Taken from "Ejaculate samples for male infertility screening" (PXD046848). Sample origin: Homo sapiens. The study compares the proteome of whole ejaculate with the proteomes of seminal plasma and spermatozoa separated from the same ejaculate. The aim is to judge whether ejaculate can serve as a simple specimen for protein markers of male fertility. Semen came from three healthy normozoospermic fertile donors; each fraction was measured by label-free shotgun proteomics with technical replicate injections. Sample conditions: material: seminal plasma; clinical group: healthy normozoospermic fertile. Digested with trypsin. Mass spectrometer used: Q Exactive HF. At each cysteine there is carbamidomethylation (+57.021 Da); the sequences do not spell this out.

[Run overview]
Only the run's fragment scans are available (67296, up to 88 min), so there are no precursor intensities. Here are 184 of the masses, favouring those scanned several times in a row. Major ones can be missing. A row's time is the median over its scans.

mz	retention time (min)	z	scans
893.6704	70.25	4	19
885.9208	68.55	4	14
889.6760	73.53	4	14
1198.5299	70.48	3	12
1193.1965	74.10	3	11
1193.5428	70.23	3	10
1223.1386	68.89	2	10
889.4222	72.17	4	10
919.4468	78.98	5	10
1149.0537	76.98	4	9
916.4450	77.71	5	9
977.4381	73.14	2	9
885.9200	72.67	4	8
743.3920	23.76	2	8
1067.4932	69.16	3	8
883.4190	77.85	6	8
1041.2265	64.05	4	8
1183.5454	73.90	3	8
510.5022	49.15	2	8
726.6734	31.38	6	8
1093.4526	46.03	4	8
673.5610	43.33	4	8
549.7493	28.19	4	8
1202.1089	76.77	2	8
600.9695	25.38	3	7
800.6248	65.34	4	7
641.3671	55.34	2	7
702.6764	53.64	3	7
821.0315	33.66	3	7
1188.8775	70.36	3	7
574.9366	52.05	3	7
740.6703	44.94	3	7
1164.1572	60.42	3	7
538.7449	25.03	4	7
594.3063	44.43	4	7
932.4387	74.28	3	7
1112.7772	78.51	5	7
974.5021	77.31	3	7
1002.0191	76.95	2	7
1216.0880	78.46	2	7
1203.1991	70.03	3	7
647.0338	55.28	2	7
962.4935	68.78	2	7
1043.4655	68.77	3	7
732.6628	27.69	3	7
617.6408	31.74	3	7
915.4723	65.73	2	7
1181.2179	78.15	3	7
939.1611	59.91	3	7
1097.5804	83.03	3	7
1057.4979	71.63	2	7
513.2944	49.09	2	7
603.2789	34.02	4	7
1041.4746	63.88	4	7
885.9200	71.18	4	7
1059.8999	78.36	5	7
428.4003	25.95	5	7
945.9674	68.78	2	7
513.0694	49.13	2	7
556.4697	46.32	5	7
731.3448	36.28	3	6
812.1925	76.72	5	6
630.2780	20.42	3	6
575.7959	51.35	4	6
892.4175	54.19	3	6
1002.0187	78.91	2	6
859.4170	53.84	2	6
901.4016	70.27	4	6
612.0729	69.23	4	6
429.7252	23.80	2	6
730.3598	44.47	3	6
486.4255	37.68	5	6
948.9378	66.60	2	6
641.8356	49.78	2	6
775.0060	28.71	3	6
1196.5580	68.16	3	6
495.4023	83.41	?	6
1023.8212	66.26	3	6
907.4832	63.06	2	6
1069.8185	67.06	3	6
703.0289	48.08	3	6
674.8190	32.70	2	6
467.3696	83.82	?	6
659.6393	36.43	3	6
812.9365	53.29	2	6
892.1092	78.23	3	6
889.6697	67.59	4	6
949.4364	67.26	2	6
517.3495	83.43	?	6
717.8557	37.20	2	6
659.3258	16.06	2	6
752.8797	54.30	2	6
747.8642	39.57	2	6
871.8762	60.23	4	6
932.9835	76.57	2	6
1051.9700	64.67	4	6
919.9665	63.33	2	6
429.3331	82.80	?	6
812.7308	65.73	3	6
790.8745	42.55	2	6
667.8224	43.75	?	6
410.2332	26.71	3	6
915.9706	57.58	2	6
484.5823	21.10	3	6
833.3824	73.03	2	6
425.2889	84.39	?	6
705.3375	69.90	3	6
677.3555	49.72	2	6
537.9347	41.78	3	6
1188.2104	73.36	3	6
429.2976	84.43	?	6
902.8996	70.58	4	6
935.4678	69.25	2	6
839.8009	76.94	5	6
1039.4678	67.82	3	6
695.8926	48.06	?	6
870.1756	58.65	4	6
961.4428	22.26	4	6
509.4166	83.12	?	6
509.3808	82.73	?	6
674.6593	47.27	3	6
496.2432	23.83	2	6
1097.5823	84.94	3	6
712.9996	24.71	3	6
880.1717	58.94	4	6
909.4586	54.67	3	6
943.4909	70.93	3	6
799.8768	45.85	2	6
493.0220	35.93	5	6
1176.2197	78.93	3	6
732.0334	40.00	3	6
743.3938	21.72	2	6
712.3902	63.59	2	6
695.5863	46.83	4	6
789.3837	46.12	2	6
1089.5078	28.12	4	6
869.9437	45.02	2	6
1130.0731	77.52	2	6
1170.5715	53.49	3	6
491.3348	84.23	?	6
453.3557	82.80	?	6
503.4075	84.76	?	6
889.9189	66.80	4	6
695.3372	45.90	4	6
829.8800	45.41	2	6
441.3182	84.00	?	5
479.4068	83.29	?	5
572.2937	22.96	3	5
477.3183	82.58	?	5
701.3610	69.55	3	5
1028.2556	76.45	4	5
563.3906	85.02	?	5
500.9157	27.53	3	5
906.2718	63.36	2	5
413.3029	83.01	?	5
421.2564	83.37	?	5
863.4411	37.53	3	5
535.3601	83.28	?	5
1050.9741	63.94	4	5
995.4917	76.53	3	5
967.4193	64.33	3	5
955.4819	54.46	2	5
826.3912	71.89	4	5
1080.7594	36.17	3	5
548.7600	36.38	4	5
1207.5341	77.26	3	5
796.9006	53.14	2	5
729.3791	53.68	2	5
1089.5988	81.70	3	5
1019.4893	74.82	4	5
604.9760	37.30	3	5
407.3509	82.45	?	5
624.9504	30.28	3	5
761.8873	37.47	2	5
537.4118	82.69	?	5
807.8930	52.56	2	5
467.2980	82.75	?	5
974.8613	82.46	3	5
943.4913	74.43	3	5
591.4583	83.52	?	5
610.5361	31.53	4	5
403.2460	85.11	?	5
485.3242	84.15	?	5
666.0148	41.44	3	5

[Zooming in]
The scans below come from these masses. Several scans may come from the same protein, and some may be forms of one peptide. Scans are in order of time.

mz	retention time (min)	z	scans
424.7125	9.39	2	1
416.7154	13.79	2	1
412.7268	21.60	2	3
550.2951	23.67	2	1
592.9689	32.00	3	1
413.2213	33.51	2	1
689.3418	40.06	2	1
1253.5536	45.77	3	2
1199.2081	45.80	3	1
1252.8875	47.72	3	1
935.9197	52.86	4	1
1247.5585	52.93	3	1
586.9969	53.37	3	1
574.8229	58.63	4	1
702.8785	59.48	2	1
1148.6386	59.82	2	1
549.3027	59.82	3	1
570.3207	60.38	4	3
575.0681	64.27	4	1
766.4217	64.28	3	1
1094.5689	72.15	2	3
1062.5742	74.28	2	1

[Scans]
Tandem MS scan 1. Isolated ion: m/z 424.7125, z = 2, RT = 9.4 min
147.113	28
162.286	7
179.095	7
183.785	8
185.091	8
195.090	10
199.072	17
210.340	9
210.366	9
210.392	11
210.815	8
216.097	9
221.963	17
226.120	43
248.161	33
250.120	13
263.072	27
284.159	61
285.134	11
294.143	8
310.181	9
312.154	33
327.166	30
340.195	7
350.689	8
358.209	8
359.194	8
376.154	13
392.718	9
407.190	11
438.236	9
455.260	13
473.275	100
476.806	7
Assignment: M(ox)DIPQTK
Match probability: 0.95
From: Glycodelin (PAEP, P09466)
Assigned peaks: y1+ (147.113), b2-CH4SO+ (199.072), y2+ (248.161), b2+ (263.072), b3-CH4SO+ (312.154), int. PQT (327.166), y3-H2O+ (358.209), y3-NH3+ (359.194), b3+ (376.154), prec-CH4SO++ (392.718), y4-H2O+ (455.260), y4+ (473.275)

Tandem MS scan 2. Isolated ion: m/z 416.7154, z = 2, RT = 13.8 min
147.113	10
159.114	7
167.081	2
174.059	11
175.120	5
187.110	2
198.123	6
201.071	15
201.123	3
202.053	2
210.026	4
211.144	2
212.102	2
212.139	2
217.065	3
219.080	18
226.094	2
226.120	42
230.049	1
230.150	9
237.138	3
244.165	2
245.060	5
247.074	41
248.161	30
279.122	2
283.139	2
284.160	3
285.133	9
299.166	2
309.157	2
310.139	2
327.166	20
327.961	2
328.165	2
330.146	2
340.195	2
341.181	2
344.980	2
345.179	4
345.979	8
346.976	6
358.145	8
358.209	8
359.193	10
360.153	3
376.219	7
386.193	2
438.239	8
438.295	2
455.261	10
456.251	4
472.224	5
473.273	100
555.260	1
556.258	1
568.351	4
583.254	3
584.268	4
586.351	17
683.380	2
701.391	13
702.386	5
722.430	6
Compared with scan 1, this peptide measures about 15.99 Da lighter. Recurring here: scan 1's y1+, y2+ and y4+. Shifted by that mass: that scan's b2+ to 247.074, b3+ to 360.153.
Assignment: MDIPQTK
Match probability: 0.99
From: Glycodelin (PAEP, P09466)
Assigned peaks: y1+ (147.113), int. PQ-CO (198.123), int. IP (211.144), a2+ (219.080), int. PQ (226.120), y2-H2O+ (230.150), y4++ (237.138), b2+ (247.074), y2+ (248.161), int. PQT-H2O (309.157), int. PQT (327.166), y3-H2O+ (358.209), y3-NH3+ (359.193), b3+ (360.153), y3+ (376.219), y4-H2O+ (455.261), y4-NH3+ (456.251), y4+ (473.273), y5-H2O+ (568.351), y5+ (586.351), y6-H2O+ (683.380), y6+ (701.391)

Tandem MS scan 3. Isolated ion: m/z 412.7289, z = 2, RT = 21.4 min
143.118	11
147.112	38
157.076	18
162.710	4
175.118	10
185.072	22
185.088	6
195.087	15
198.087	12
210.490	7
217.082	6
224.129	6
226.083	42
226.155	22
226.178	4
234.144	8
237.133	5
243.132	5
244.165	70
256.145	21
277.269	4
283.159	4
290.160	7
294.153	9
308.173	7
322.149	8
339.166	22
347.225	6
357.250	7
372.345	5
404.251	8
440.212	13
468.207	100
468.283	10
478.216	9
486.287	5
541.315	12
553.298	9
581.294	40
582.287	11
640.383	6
Assignment: QD(-h2o)LELPK
Match probability: 0.65
Alternatives: QDLE(-h2o)LPK [0.20]
Too few site-determining ions to place the modification firmly.
From: Glycodelin (PAEP, P09466)
Assigned peaks (best match): y1+ (147.112), a2+ (198.087), b2+ (226.083), y2-H2O+ (226.155), int. LE (243.132), y2+ (244.165), b3+ (339.166), y3+ (357.250), a4+ (440.212), b4+ (468.207), y4-H2O+ (468.283), y4+ (486.287), a5+ (553.298), b5+ (581.294)

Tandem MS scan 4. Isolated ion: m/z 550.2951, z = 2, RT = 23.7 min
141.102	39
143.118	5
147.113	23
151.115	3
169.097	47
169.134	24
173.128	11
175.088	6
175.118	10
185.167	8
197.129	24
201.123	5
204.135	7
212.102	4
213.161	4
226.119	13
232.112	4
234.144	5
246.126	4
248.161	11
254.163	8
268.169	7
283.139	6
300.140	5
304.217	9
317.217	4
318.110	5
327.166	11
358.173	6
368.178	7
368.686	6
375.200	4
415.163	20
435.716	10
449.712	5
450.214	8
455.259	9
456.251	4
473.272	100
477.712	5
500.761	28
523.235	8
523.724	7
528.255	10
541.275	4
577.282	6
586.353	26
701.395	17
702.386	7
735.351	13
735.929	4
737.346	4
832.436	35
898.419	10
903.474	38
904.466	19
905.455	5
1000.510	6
Relative to scan 2, this peptide measures about 267.16 Da heavier. Recurring here: that scan's y1+, y2+, y4+, y5+ and y6+.
Assignment: VPAMDIPQTK
Match probability: 0.99
From: Glycodelin (PAEP, P09466)
Assigned peaks: int. PA-CO (141.102), y1+ (147.113), int. PA (169.097), a2+ (169.134), b2+ (197.129), int. PQ (226.119), y2+ (248.161), b3+ (268.169), int. PAM (300.140), int. AMD (318.110), int. PQT (327.166), int. PAMD (415.163), y4-H2O+ (455.259), y4-NH3+ (456.251), y4+ (473.272), y9++ (500.761), y5+ (586.353), y6+ (701.395), y7+ (832.436), y8+ (903.474), y9+ (1000.510)

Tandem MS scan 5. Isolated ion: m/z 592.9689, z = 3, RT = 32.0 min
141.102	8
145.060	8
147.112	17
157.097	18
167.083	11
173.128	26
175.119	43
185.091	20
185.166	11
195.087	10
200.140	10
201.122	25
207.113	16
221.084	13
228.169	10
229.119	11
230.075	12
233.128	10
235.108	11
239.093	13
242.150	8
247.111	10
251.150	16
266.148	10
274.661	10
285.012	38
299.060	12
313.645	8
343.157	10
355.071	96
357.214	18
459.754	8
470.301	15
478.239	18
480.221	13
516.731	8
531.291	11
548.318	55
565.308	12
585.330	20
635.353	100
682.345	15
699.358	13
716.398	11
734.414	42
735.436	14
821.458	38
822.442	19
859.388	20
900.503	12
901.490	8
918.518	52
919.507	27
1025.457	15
Assignment: KVELDNCPSVSPYLR
Match probability: 0.99
From: Beta-1,4-galactosyltransferase 4 (B4GALT4, O60513)
Assigned peaks: int. PS-CO (157.097), int. PS-H2O (167.083), y1+ (175.119), int. PS (185.091), int. VE-CO (201.122), b2+ (228.169), int. VE (229.119), int. DN (230.075), y4-NH3++ (266.148), y4++ (274.661), b3+ (357.214), y8++ (459.754), b4+ (470.301), y4-NH3+ (531.291), y4+ (548.318), b5+ (585.330), y5+ (635.353), b6-NH3+ (682.345), b6+ (699.358), y6-H2O+ (716.398), y6+ (734.414), y7+ (821.458), b7+ (859.388), y8-H2O+ (900.503), y8-NH3+ (901.490), y8+ (918.518), b9-H2O+ (1025.457)

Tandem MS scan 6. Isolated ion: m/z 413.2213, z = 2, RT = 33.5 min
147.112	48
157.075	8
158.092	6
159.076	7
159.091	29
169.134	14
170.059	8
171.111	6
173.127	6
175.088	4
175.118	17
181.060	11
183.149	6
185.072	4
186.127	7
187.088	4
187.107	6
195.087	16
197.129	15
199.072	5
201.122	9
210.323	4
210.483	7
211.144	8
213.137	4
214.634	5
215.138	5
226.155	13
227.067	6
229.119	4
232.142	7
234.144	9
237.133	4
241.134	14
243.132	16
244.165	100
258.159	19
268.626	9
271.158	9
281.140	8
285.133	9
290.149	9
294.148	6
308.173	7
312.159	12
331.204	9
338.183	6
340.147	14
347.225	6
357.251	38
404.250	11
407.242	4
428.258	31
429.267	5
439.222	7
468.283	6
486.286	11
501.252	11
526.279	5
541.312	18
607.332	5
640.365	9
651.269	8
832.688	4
Assignment: (pyro)-QDLELPK
Match probability: 0.98
From: Glycodelin (PAEP, P09466)
Assigned peaks: y1+ (147.112), a2+ (199.072), y2-H2O+ (226.155), b2+ (227.067), y2+ (244.165), a3+ (312.159), b3+ (340.147), y3+ (357.251), y4-H2O+ (468.283), y4+ (486.286)

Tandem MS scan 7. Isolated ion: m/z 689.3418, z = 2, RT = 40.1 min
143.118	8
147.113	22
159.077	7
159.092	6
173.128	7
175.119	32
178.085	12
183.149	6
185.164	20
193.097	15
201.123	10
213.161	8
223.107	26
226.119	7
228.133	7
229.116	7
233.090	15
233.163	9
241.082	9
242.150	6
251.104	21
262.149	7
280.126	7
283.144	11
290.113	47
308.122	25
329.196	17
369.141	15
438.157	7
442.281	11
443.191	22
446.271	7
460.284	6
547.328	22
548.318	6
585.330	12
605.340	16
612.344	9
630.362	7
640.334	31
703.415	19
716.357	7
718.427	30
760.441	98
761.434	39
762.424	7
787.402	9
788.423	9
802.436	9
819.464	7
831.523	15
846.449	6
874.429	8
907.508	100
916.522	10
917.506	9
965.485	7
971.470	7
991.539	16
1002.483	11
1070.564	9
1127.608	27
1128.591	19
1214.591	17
Assignment: YSGYFGGVTALSR
Match probability: 0.99
From: Beta-1,4-galactosyltransferase 4 (B4GALT4, O60513)
Assigned peaks: int. VT-CO (173.128), y1+ (175.119), int. VT (201.123), a2+ (223.107), b2-H2O+ (233.090), b2+ (251.104), y2+ (262.149), a3+ (280.126), b3-H2O+ (290.113), b3+ (308.122), y4+ (446.271), y5+ (547.328), y7+ (703.415), y8+ (760.441), y9+ (907.508), y10+ (1070.564)

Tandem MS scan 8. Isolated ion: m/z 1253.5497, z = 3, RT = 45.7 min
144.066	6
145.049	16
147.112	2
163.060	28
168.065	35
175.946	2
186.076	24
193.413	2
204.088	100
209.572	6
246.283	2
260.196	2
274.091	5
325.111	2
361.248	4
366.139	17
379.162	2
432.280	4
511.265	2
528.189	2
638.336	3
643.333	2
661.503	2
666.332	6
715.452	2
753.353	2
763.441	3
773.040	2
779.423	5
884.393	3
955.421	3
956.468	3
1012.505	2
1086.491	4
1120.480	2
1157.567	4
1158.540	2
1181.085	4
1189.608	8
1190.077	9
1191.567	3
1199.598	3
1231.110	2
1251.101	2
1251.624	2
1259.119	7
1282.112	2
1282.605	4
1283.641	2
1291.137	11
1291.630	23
Assignment: LAGTWHSMAMATNN(HexNAc2Hex6)ISLM(ox)ATLK via the M+2 peak
Match probability: 0.90
From: Glycodelin (PAEP, P09466)
Assigned peaks: HexNAc fragment (144.066), y1+ (147.112), HexNAc-2H2O (168.065), HexNAc-H2O (186.076), HexNAc (204.088), y2+ (260.196), y3+ (361.248), HexHexNAc (366.139), y4+ (432.280), b5-H2O+ (511.265), Hex2HexNAc (528.189), y12-NH3++ (638.336), b6+ (666.332), b7+ (753.353), y7+ (779.423), b8+ (884.393), b10+ (1086.491), Y0++ (1189.608), Y1++ (1291.137), Y1++ isotope (1291.630)

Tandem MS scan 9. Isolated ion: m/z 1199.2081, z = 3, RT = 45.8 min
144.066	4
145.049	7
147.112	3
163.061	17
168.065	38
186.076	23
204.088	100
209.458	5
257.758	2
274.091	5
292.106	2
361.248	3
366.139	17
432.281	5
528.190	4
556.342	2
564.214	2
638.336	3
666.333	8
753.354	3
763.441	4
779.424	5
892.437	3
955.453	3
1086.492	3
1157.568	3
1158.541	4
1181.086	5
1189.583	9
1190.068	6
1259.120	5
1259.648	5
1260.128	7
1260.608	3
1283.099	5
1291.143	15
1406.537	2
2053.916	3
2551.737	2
Assignment: LAGTWHSMAMATNNISLM(ox)ATLK carrying about 1216 Da of N-glycan of unsettled composition, taking the precursor as the M+1 isotope peak
Match probability: 0.90
From: Glycodelin (PAEP, P09466)
Assigned peaks: HexNAc fragment (144.066), y1+ (147.112), HexNAc-2H2O (168.065), HexNAc-H2O (186.076), HexNAc (204.088), y3+ (361.248), HexHexNAc (366.139), y4+ (432.281), Hex2HexNAc (528.190), y12-NH3++ (638.336), b6+ (666.333), b7+ (753.354), y7+ (779.424), b9+ (955.453), b10+ (1086.492), Y0++ (1189.583), Y1++ (1291.143)

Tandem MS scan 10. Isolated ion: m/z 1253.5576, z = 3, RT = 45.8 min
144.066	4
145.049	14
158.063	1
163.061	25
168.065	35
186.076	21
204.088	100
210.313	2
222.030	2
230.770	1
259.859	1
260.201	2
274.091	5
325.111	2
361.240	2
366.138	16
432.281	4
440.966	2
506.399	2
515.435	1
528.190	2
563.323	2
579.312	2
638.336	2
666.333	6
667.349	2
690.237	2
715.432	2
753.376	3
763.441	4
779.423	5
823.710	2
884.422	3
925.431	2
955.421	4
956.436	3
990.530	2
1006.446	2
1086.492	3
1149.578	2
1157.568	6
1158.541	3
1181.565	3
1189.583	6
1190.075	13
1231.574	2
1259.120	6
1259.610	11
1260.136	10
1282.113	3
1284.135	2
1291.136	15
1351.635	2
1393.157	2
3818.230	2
Assignment: LAGTWHSMAMATNN(HexNAc2Hex6)ISLM(ox)ATLK via the M+2 peak
Match probability: 0.90
From: Glycodelin (PAEP, P09466)
Assigned peaks: HexNAc fragment (144.066), HexNAc-2H2O (168.065), HexNAc-H2O (186.076), HexNAc (204.088), y2+ (260.201), y3+ (361.240), HexHexNAc (366.138), y4+ (432.281), Hex2HexNAc (528.190), y5+ (579.312), y12-NH3++ (638.336), b6+ (666.333), y7-CH4SO+ (715.432), b7+ (753.376), y7+ (779.423), b8+ (884.422), b10+ (1086.492), Y0++ (1189.583), Y0++ isotope (1190.075), Y1++ (1291.136)

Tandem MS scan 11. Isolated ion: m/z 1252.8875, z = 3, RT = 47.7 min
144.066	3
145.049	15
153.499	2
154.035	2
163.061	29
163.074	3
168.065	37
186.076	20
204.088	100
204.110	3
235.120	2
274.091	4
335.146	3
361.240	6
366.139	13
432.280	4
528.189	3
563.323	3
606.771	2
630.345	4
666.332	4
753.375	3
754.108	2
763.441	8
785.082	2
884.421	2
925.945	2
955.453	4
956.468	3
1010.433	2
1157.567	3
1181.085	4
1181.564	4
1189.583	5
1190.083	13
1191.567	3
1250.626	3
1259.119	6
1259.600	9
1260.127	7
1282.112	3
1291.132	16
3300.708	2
Assignment: LAGTWHSMAM(ox)ATNN(HexNAc2Hex6)ISLMATLK
Match probability: 0.90
From: Glycodelin (PAEP, P09466)
Assigned peaks: HexNAc fragment (144.066), HexNAc-2H2O (168.065), HexNAc-H2O (186.076), HexNAc (204.088), y3+ (361.240), HexHexNAc (366.139), y4+ (432.280), Hex2HexNAc (528.189), y5+ (563.323), y12-NH3++ (630.345), b6+ (666.332), b7+ (753.375), y7+ (763.441), b8+ (884.421), b9+ (955.453), Y0++ (1189.583), Y0++ isotope (1190.083), Y1++ (1291.132)

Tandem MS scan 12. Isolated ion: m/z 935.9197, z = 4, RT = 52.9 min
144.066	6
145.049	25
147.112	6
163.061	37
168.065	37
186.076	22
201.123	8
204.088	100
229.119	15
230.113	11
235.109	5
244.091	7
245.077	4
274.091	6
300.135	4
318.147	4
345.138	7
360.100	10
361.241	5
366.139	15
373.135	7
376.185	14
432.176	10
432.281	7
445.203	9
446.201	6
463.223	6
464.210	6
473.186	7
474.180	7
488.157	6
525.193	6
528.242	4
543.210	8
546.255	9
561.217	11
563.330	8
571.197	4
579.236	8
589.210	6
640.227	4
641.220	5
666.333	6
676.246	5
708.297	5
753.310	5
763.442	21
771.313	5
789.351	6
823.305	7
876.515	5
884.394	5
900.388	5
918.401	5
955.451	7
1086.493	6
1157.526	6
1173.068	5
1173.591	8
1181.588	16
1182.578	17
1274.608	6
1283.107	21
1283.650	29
Assignment: LAGTWHSMAMATNNISLMATLK plus an N-glycan near 1378 Da; its composition is open
Match probability: 0.90
From: Glycodelin (PAEP, P09466)
Assigned peaks: HexNAc fragment (144.066), y1+ (147.112), HexNAc-2H2O (168.065), HexNAc-H2O (186.076), int. IS (201.123), HexNAc (204.088), int. AGT (230.113), y3+ (361.241), HexHexNAc (366.139), y4+ (432.281), y5+ (563.330), b6+ (666.333), y7+ (763.442), y8+ (876.515), b8+ (884.394), b9+ (955.451), b10+ (1086.493), b11+ (1157.526), Y0++ (1181.588), Y1++ (1283.107)

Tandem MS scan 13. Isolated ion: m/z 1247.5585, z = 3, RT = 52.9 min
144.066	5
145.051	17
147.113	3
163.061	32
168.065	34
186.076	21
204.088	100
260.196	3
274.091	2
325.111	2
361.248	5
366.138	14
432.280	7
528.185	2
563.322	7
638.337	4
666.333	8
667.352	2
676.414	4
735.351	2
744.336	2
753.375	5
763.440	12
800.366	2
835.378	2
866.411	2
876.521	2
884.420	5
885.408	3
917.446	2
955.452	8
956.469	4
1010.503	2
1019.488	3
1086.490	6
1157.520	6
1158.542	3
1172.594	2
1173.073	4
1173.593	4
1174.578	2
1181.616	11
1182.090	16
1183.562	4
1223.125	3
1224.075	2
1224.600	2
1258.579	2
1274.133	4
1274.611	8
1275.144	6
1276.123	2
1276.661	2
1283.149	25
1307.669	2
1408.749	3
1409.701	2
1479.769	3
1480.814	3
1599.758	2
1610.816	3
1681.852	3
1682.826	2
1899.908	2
Assignment: not identified

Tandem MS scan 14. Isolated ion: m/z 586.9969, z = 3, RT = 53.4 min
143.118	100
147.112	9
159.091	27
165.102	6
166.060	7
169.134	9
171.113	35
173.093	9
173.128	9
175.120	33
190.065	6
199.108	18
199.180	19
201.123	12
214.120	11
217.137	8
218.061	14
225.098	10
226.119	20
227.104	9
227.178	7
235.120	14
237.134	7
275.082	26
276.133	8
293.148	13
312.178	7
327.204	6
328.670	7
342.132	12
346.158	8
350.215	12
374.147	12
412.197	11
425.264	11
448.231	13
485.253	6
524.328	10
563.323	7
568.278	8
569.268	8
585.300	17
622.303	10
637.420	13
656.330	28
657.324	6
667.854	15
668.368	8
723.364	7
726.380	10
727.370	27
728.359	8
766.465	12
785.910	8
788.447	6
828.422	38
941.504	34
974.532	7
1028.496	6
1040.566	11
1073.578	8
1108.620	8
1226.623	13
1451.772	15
Assignment: LLPTPEDNLEIVLHR
Match probability: 0.99
From: Glycodelin (PAEP, P09466)
Assigned peaks: y1+ (175.120), a2+ (199.180), b2+ (227.178), y2+ (312.178), y3+ (425.264), y4+ (524.328), y5+ (637.420), y11++ (667.854), y6+ (766.465), y9+ (1108.620)

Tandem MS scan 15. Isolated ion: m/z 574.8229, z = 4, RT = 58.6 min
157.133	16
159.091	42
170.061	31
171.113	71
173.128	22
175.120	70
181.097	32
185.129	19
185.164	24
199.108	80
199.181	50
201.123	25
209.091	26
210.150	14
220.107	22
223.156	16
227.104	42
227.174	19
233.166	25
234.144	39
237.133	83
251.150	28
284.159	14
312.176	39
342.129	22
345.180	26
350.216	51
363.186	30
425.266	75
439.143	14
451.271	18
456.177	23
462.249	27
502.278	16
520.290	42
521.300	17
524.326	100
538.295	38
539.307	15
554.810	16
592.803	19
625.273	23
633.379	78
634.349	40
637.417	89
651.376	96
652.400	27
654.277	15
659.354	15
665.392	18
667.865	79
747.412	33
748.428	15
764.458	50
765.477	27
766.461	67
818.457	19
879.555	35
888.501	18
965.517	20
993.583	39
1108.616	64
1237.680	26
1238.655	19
Compared with scan 14, this peptide measures about 537.29 Da heavier. Shared peaks include scan 14's y1+, y2+, y3+, y4+, y5+, y6+, y9+ and y11++. Shifted by that mass: that scan's b2+ to 764.458 (b7+ here).
Assignment: VHITSLLPTPEDNLEIVLHR
Match probability: 0.99
From: Glycodelin (PAEP, P09466)
Assigned peaks: int. PT-CO (171.113), int. SL-CO (173.128), y1+ (175.120), int. PT-H2O (181.097), int. PT (199.108), int. LL-CO (199.181), int. SL (201.123), int. PE-H2O (209.091), int. HI-CO (223.156), int. PE (227.104), int. LL (227.174), b2+ (237.133), int. HI (251.150), y2+ (312.176), int. PED (342.129), b3+ (350.216), y3+ (425.266), b4+ (451.271), b5-H2O+ (520.290), b10-H2O++ (521.300), y4+ (524.326), b5+ (538.295), y9++ (554.810), b6-H2O+ (633.379), y5+ (637.417), b6+ (651.376), int. PTPEDN (654.277), y11-NH3++ (659.354), y11++ (667.865), b7+ (764.458), y6+ (766.461), y7+ (879.555), y17-NH3++ (965.517), y8+ (993.583), y9+ (1108.616)

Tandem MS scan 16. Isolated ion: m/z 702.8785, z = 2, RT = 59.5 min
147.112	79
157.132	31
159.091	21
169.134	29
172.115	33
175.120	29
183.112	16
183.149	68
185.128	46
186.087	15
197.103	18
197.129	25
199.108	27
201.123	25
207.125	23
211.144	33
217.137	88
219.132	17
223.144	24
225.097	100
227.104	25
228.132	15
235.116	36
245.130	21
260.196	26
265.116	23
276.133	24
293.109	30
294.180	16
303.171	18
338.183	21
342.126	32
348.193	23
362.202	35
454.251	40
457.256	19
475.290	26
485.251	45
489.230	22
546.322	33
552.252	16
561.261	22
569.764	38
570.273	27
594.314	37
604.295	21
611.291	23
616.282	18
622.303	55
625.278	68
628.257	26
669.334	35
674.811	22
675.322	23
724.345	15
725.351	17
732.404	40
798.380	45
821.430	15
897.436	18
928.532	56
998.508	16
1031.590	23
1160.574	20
Assignment: LAYEPVWAIGTGK
Match probability: 0.99
From: Triosephosphate isomerase (TPI1, P60174)
Assigned peaks: y1+ (147.112), a2+ (157.132), immonium W (159.091), b2+ (185.128), b3+ (348.193), y4+ (362.202), y5+ (475.290), y6+ (546.322), y7+ (732.404), y9+ (928.532)

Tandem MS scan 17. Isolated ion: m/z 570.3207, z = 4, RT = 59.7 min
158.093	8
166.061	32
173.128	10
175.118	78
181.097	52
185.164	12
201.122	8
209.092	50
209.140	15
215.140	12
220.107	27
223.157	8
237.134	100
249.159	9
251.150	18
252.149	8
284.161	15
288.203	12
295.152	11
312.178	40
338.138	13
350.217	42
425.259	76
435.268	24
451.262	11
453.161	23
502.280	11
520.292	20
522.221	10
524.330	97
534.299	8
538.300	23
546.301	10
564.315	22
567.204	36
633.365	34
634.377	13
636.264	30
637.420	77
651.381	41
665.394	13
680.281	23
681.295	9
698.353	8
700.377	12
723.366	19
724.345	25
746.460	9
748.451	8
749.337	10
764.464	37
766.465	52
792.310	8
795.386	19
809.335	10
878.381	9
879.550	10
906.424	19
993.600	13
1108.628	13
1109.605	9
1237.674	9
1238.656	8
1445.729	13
Against scan 15, the neutral mass is about 18.01 Da lighter. The peaks in common include that scan's y2+, y3+, y4+, y5+, y6+, y7+, y8+ and y9+.
Assignment: VHITSLLPT(-h2o)PEDNLEIVLHR
Match probability: 0.55
Alternatives: VHITSLLPTPE(-h2o)DNLEIVLHR [0.25]; VHITSLLPTPED(-h2o)NLEIVLHR [0.10]
Too few site-determining ions to place the modification firmly.
From: Glycodelin (PAEP, P09466)
Assigned peaks (best match): y1-NH3+ (158.093), int. SL-CO (173.128), y1+ (175.118), int. PT(-h2o) (181.097), int. SL (201.122), a2+ (209.140), int. IT (215.140), int. HI-CO (223.157), b2+ (237.134), int. HI (251.150), y2-NH3+ (295.152), y2+ (312.178), b3+ (350.217), y3+ (425.259), b4+ (451.262), b5-H2O+ (520.292), int. PT(-h2o)PED (522.221), y4+ (524.330), b5+ (538.300), y9-NH3++ (546.301), b6-H2O+ (633.365), int. PT(-h2o)PEDN (636.264), y5+ (637.420), b6+ (651.381), b13++ (700.377), b7-H2O+ (746.460), y6-H2O+ (748.451), b7+ (764.464), y6+ (766.465), y7+ (879.550), y8+ (993.600), y9+ (1108.628), y10+ (1237.674)

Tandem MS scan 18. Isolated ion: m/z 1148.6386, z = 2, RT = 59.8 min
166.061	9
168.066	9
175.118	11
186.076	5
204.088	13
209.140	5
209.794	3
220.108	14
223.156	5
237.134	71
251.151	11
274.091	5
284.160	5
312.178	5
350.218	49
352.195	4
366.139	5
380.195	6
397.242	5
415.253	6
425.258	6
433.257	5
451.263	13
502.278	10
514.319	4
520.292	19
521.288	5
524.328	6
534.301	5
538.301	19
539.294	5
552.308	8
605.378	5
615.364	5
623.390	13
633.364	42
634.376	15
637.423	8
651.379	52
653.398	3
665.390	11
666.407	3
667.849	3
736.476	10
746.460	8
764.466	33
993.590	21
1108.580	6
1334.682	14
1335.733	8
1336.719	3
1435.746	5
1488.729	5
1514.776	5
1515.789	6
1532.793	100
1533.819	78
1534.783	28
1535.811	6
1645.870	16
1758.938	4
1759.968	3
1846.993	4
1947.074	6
The same neutral mass as scan 15, in a different charge state. Recurring here: that scan's b7+, y1+, y2+, y3+, y4+, y5+, y8+ and y11++.
Assignment: VHITSLLPTPEDNLEIVLHR
Match probability: 0.99
From: Glycodelin (PAEP, P09466)
Assigned peaks: y1+ (175.118), a2+ (209.140), int. HI-CO (223.156), b2+ (237.134), int. HI (251.151), y2+ (312.178), b3+ (350.218), int. HIT (352.195), int. ITSL (415.253), y3+ (425.258), b4-H2O+ (433.257), b4+ (451.263), b5-H2O+ (520.292), y4+ (524.328), b5+ (538.301), a6+ (623.390), b6-H2O+ (633.364), y5+ (637.423), b6+ (651.379), y11++ (667.849), b7-H2O+ (746.460), b7+ (764.466), y8+ (993.590), y11+ (1334.682), y12+ (1435.746), y13-H2O+ (1514.776), y13-NH3+ (1515.789), y13+ (1532.793), y14+ (1645.870), y17+ (1947.074)

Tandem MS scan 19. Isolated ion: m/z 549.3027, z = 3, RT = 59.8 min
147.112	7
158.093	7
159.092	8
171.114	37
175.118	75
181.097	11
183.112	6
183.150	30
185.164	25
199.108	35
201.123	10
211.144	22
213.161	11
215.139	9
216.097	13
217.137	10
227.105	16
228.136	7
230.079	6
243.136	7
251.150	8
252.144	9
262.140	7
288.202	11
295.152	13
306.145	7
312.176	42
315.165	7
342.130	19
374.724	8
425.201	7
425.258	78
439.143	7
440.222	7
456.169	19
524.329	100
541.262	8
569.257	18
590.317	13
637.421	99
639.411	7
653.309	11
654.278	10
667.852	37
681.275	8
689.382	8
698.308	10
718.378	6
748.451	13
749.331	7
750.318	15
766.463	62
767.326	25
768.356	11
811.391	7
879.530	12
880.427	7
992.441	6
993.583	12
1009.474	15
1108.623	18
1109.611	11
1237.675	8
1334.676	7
Against scan 14, the neutral mass is about 113.08 Da lighter. Recurring here: that scan's y1+, y2+, y3+, y4+, y5+, y6+, y9+ and y11++.
Assignment: LPTPEDNLEIVLHR
Match probability: 0.99
From: Glycodelin (PAEP, P09466)
Assigned peaks: y1-NH3+ (158.093), int. PT-CO (171.114), y1+ (175.118), int. PT-H2O (181.097), a2+ (183.150), int. IV-CO (185.164), int. PT (199.108), b2+ (211.144), int. IV (213.161), int. LH (251.150), y2-NH3+ (295.152), y2+ (312.176), int. PED (342.130), y6-H2O++ (374.724), int. PTPE (425.201), y3+ (425.258), int. PEDN (456.169), y4+ (524.329), int. PEDNL (569.257), y5+ (637.421), b6+ (653.309), y11++ (667.852), y12++ (718.378), y6-H2O+ (748.451), b7-NH3+ (750.318), y6+ (766.463), y7+ (879.530), b8+ (880.427), b9-NH3+ (992.441), y8+ (993.583), b9+ (1009.474), y9+ (1108.623), y10+ (1237.675)

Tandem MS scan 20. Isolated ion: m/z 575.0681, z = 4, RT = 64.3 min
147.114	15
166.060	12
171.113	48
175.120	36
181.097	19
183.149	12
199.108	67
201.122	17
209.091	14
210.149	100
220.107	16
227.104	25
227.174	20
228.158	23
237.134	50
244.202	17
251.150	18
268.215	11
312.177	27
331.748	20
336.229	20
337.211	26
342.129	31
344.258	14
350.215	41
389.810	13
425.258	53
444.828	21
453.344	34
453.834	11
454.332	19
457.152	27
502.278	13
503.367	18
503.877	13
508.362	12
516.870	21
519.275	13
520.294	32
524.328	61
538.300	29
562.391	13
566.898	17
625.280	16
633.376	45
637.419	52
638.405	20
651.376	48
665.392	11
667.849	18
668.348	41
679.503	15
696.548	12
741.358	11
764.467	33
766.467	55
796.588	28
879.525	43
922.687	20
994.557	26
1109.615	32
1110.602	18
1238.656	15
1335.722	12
Against scan 18, this peptide measures about 0.98 Da heavier. The peaks in common include that scan's b5+, b6+, b7+, y1+, y2+, y3+, y4+ and y5+. Moved by the same mass, divided by the ion's charge: that scan's y8+ to 994.557, y11++ to 668.348.
Assignment: VHITSLLPTPEDN(deam)LEIVLHR
Match probability: 0.98
From: Glycodelin (PAEP, P09466)
Assigned peaks: int. PT-CO (171.113), y1+ (175.120), int. PT-H2O (181.097), int. PT (199.108), int. SL (201.122), int. PE-H2O (209.091), int. PE (227.104), int. LL (227.174), b2+ (237.134), int. HI (251.150), y2+ (312.177), int. PED (342.129), b3+ (350.215), y3+ (425.258), b5-H2O+ (520.294), y4+ (524.328), b5+ (538.300), b6-H2O+ (633.376), y5+ (637.419), b6+ (651.376), y11++ (668.348), b7+ (764.467), y6+ (766.467), y7+ (879.525), y8+ (994.557), y9+ (1109.615), y10+ (1238.656)

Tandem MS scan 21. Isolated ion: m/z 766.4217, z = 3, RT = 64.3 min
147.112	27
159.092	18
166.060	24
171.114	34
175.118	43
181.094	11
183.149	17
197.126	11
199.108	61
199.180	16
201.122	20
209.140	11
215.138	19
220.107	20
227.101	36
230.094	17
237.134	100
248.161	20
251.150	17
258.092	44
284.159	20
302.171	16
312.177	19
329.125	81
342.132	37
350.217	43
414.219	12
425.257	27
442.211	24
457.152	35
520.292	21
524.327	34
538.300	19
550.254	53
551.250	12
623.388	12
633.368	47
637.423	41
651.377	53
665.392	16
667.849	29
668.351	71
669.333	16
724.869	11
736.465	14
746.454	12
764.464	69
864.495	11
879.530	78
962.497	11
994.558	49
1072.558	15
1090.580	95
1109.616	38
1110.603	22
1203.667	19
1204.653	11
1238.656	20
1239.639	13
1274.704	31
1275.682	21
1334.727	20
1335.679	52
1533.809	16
Same neutral mass as scan 20, at another charge and at about the same time. The peaks in common include scan 20's y3+, y4+, y5+, y7+, y8+, y9+, y10+ and y11++.
Assignment: VHITSLLPTPEDN(deam)LEIVLHR
Match probability: 0.99
From: Glycodelin (PAEP, P09466)
Assigned peaks: int. PT-CO (171.114), y1+ (175.118), int. IT-H2O (197.126), int. PT (199.108), int. SL (201.122), a2+ (209.140), int. IT (215.138), int. PE (227.101), b2+ (237.134), int. HI (251.150), int. ITS-H2O (284.159), int. ITS (302.171), y2+ (312.177), int. PED (342.132), b3+ (350.217), y3+ (425.257), int. PEDN(deam) (457.152), b5-H2O+ (520.292), y4+ (524.327), b5+ (538.300), a6+ (623.388), b6-H2O+ (633.368), y5+ (637.423), b6+ (651.377), y11++ (668.351), a7+ (736.465), b7-H2O+ (746.454), b7+ (764.464), y7+ (879.530), y8+ (994.558), y19-H2O++ (1090.580), y9+ (1109.616), y10+ (1238.656), y11+ (1335.679), y13+ (1533.809)

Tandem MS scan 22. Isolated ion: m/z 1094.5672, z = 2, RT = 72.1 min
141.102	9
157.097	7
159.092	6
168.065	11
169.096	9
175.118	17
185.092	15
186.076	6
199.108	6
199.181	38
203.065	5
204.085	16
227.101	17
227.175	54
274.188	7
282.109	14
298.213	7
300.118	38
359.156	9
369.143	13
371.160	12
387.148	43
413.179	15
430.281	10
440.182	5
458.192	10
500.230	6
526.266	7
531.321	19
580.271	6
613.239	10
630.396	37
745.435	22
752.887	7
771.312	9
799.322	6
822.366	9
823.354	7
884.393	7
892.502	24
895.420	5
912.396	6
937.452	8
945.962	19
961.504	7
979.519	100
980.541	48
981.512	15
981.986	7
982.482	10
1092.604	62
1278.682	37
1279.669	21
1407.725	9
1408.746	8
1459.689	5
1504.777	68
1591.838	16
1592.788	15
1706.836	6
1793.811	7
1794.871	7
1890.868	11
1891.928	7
Assignment: LLAPSDSPEWLSFDVTGVVR
Match probability: 0.99
From: Transforming growth factor beta-1 proprotein (TGFB1, P01137)
Assigned peaks: int. AP-CO (141.102), int. GV (157.097), immonium W (159.092), int. AP (169.096), y1+ (175.118), int. PS (185.092), int. PE-CO (199.108), a2+ (199.181), int. SD (203.065), int. PE (227.101), b2+ (227.175), y2+ (274.188), int. PSD-H2O (282.109), b3+ (298.213), int. PSD (300.118), int. PSDS (387.148), int. PEW (413.179), y4+ (430.281), int. PEWL (526.266), y5+ (531.321), y6+ (630.396), y13++ (752.887), y8+ (892.502), y17-NH3++ (937.452), y17++ (945.962), y9-H2O+ (961.504), y9+ (979.519), y10+ (1092.604), y11+ (1278.682), y12+ (1407.725), y13+ (1504.777), y14+ (1591.838), y15+ (1706.836)

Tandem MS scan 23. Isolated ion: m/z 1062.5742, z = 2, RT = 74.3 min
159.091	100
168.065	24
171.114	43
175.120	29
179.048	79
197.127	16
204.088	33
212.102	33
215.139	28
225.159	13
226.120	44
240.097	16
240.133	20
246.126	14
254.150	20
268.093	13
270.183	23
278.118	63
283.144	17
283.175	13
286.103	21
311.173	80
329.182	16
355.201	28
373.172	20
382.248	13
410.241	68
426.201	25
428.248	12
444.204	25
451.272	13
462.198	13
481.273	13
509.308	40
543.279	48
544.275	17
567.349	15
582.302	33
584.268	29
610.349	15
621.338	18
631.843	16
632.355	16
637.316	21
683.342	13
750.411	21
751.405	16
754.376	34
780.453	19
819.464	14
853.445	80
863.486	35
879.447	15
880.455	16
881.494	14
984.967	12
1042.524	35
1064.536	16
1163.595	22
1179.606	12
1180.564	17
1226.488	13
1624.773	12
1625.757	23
Assignment: VAVSADPNVPNVVVTGLTLVC
Match probability: 0.99
From: Rho GDP-dissociation inhibitor 1 (ARHGDIA, P52565)
Assigned peaks: b2+ (171.114), y1+ (179.048), b3+ (270.183), y2+ (278.118), int. PNV (311.173), int. AVSA (329.182), int. VSAD (373.172), b5-H2O+ (410.241), int. DPNV (426.201), b5+ (428.248), int. PNVVV (509.308), b6+ (543.279), int. PNVPNV (621.338), b8+ (754.376), b9+ (853.445), b11+ (1064.536), b12+ (1163.595)

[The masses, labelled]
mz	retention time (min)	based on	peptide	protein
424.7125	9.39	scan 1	M(ox)DIPQTK	PAEP
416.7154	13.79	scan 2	MDIPQTK	PAEP
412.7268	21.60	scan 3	QD(-h2o)LELPK (site uncertain)	PAEP
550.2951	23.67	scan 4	VPAMDIPQTK	PAEP
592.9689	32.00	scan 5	KVELDNCPSVSPYLR	B4GALT4
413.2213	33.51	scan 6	(pyro)-QDLELPK	PAEP
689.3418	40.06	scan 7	YSGYFGGVTALSR	B4GALT4
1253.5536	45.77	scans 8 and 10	LAGTWHSMAMATNN(HexNAc2Hex6)ISLM(ox)ATLK via the M+2 peak	PAEP
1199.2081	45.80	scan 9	LAGTWHSMAMATNNISLM(ox)ATLK with an N-glycan of about 1216 Da, composition not settled, taking the precursor as the M+1 isotope peak	PAEP
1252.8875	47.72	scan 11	LAGTWHSMAM(ox)ATNN(HexNAc2Hex6)ISLMATLK	PAEP
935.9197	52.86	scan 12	LAGTWHSMAMATNNISLMATLK carrying about 1378 Da of N-glycan of unsettled composition	PAEP
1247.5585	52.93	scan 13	no label	-
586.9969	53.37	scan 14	LLPTPEDNLEIVLHR	PAEP
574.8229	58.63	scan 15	VHITSLLPTPEDNLEIVLHR	PAEP
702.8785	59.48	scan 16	LAYEPVWAIGTGK	TPI1
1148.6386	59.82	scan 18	VHITSLLPTPEDNLEIVLHR	PAEP
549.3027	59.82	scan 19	LPTPEDNLEIVLHR	PAEP
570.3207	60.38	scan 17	VHITSLLPT(-h2o)PEDNLEIVLHR (site uncertain)	PAEP
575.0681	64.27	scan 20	VHITSLLPTPEDN(deam)LEIVLHR	PAEP
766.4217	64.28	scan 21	VHITSLLPTPEDN(deam)LEIVLHR	PAEP
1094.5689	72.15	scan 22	LLAPSDSPEWLSFDVTGVVR	TGFB1
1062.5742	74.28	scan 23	VAVSADPNVPNVVVTGLTLVC	ARHGDIA

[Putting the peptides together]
- Scans 1, 2, 3, 4, 6, 8, 9, 10, 11, 12, 14, 15, 17, 18, 19, 20 and 21: 7 peptides of Glycodelin (PAEP, P09466). These scans cover residues 16-54 and 59-78 of its 180 residues.
- Scans 5 and 7: 2 peptides of Beta-1,4-galactosyltransferase 4 (B4GALT4, O60513). These scans cover residues 71-85 and 228-240 of its 344 residues.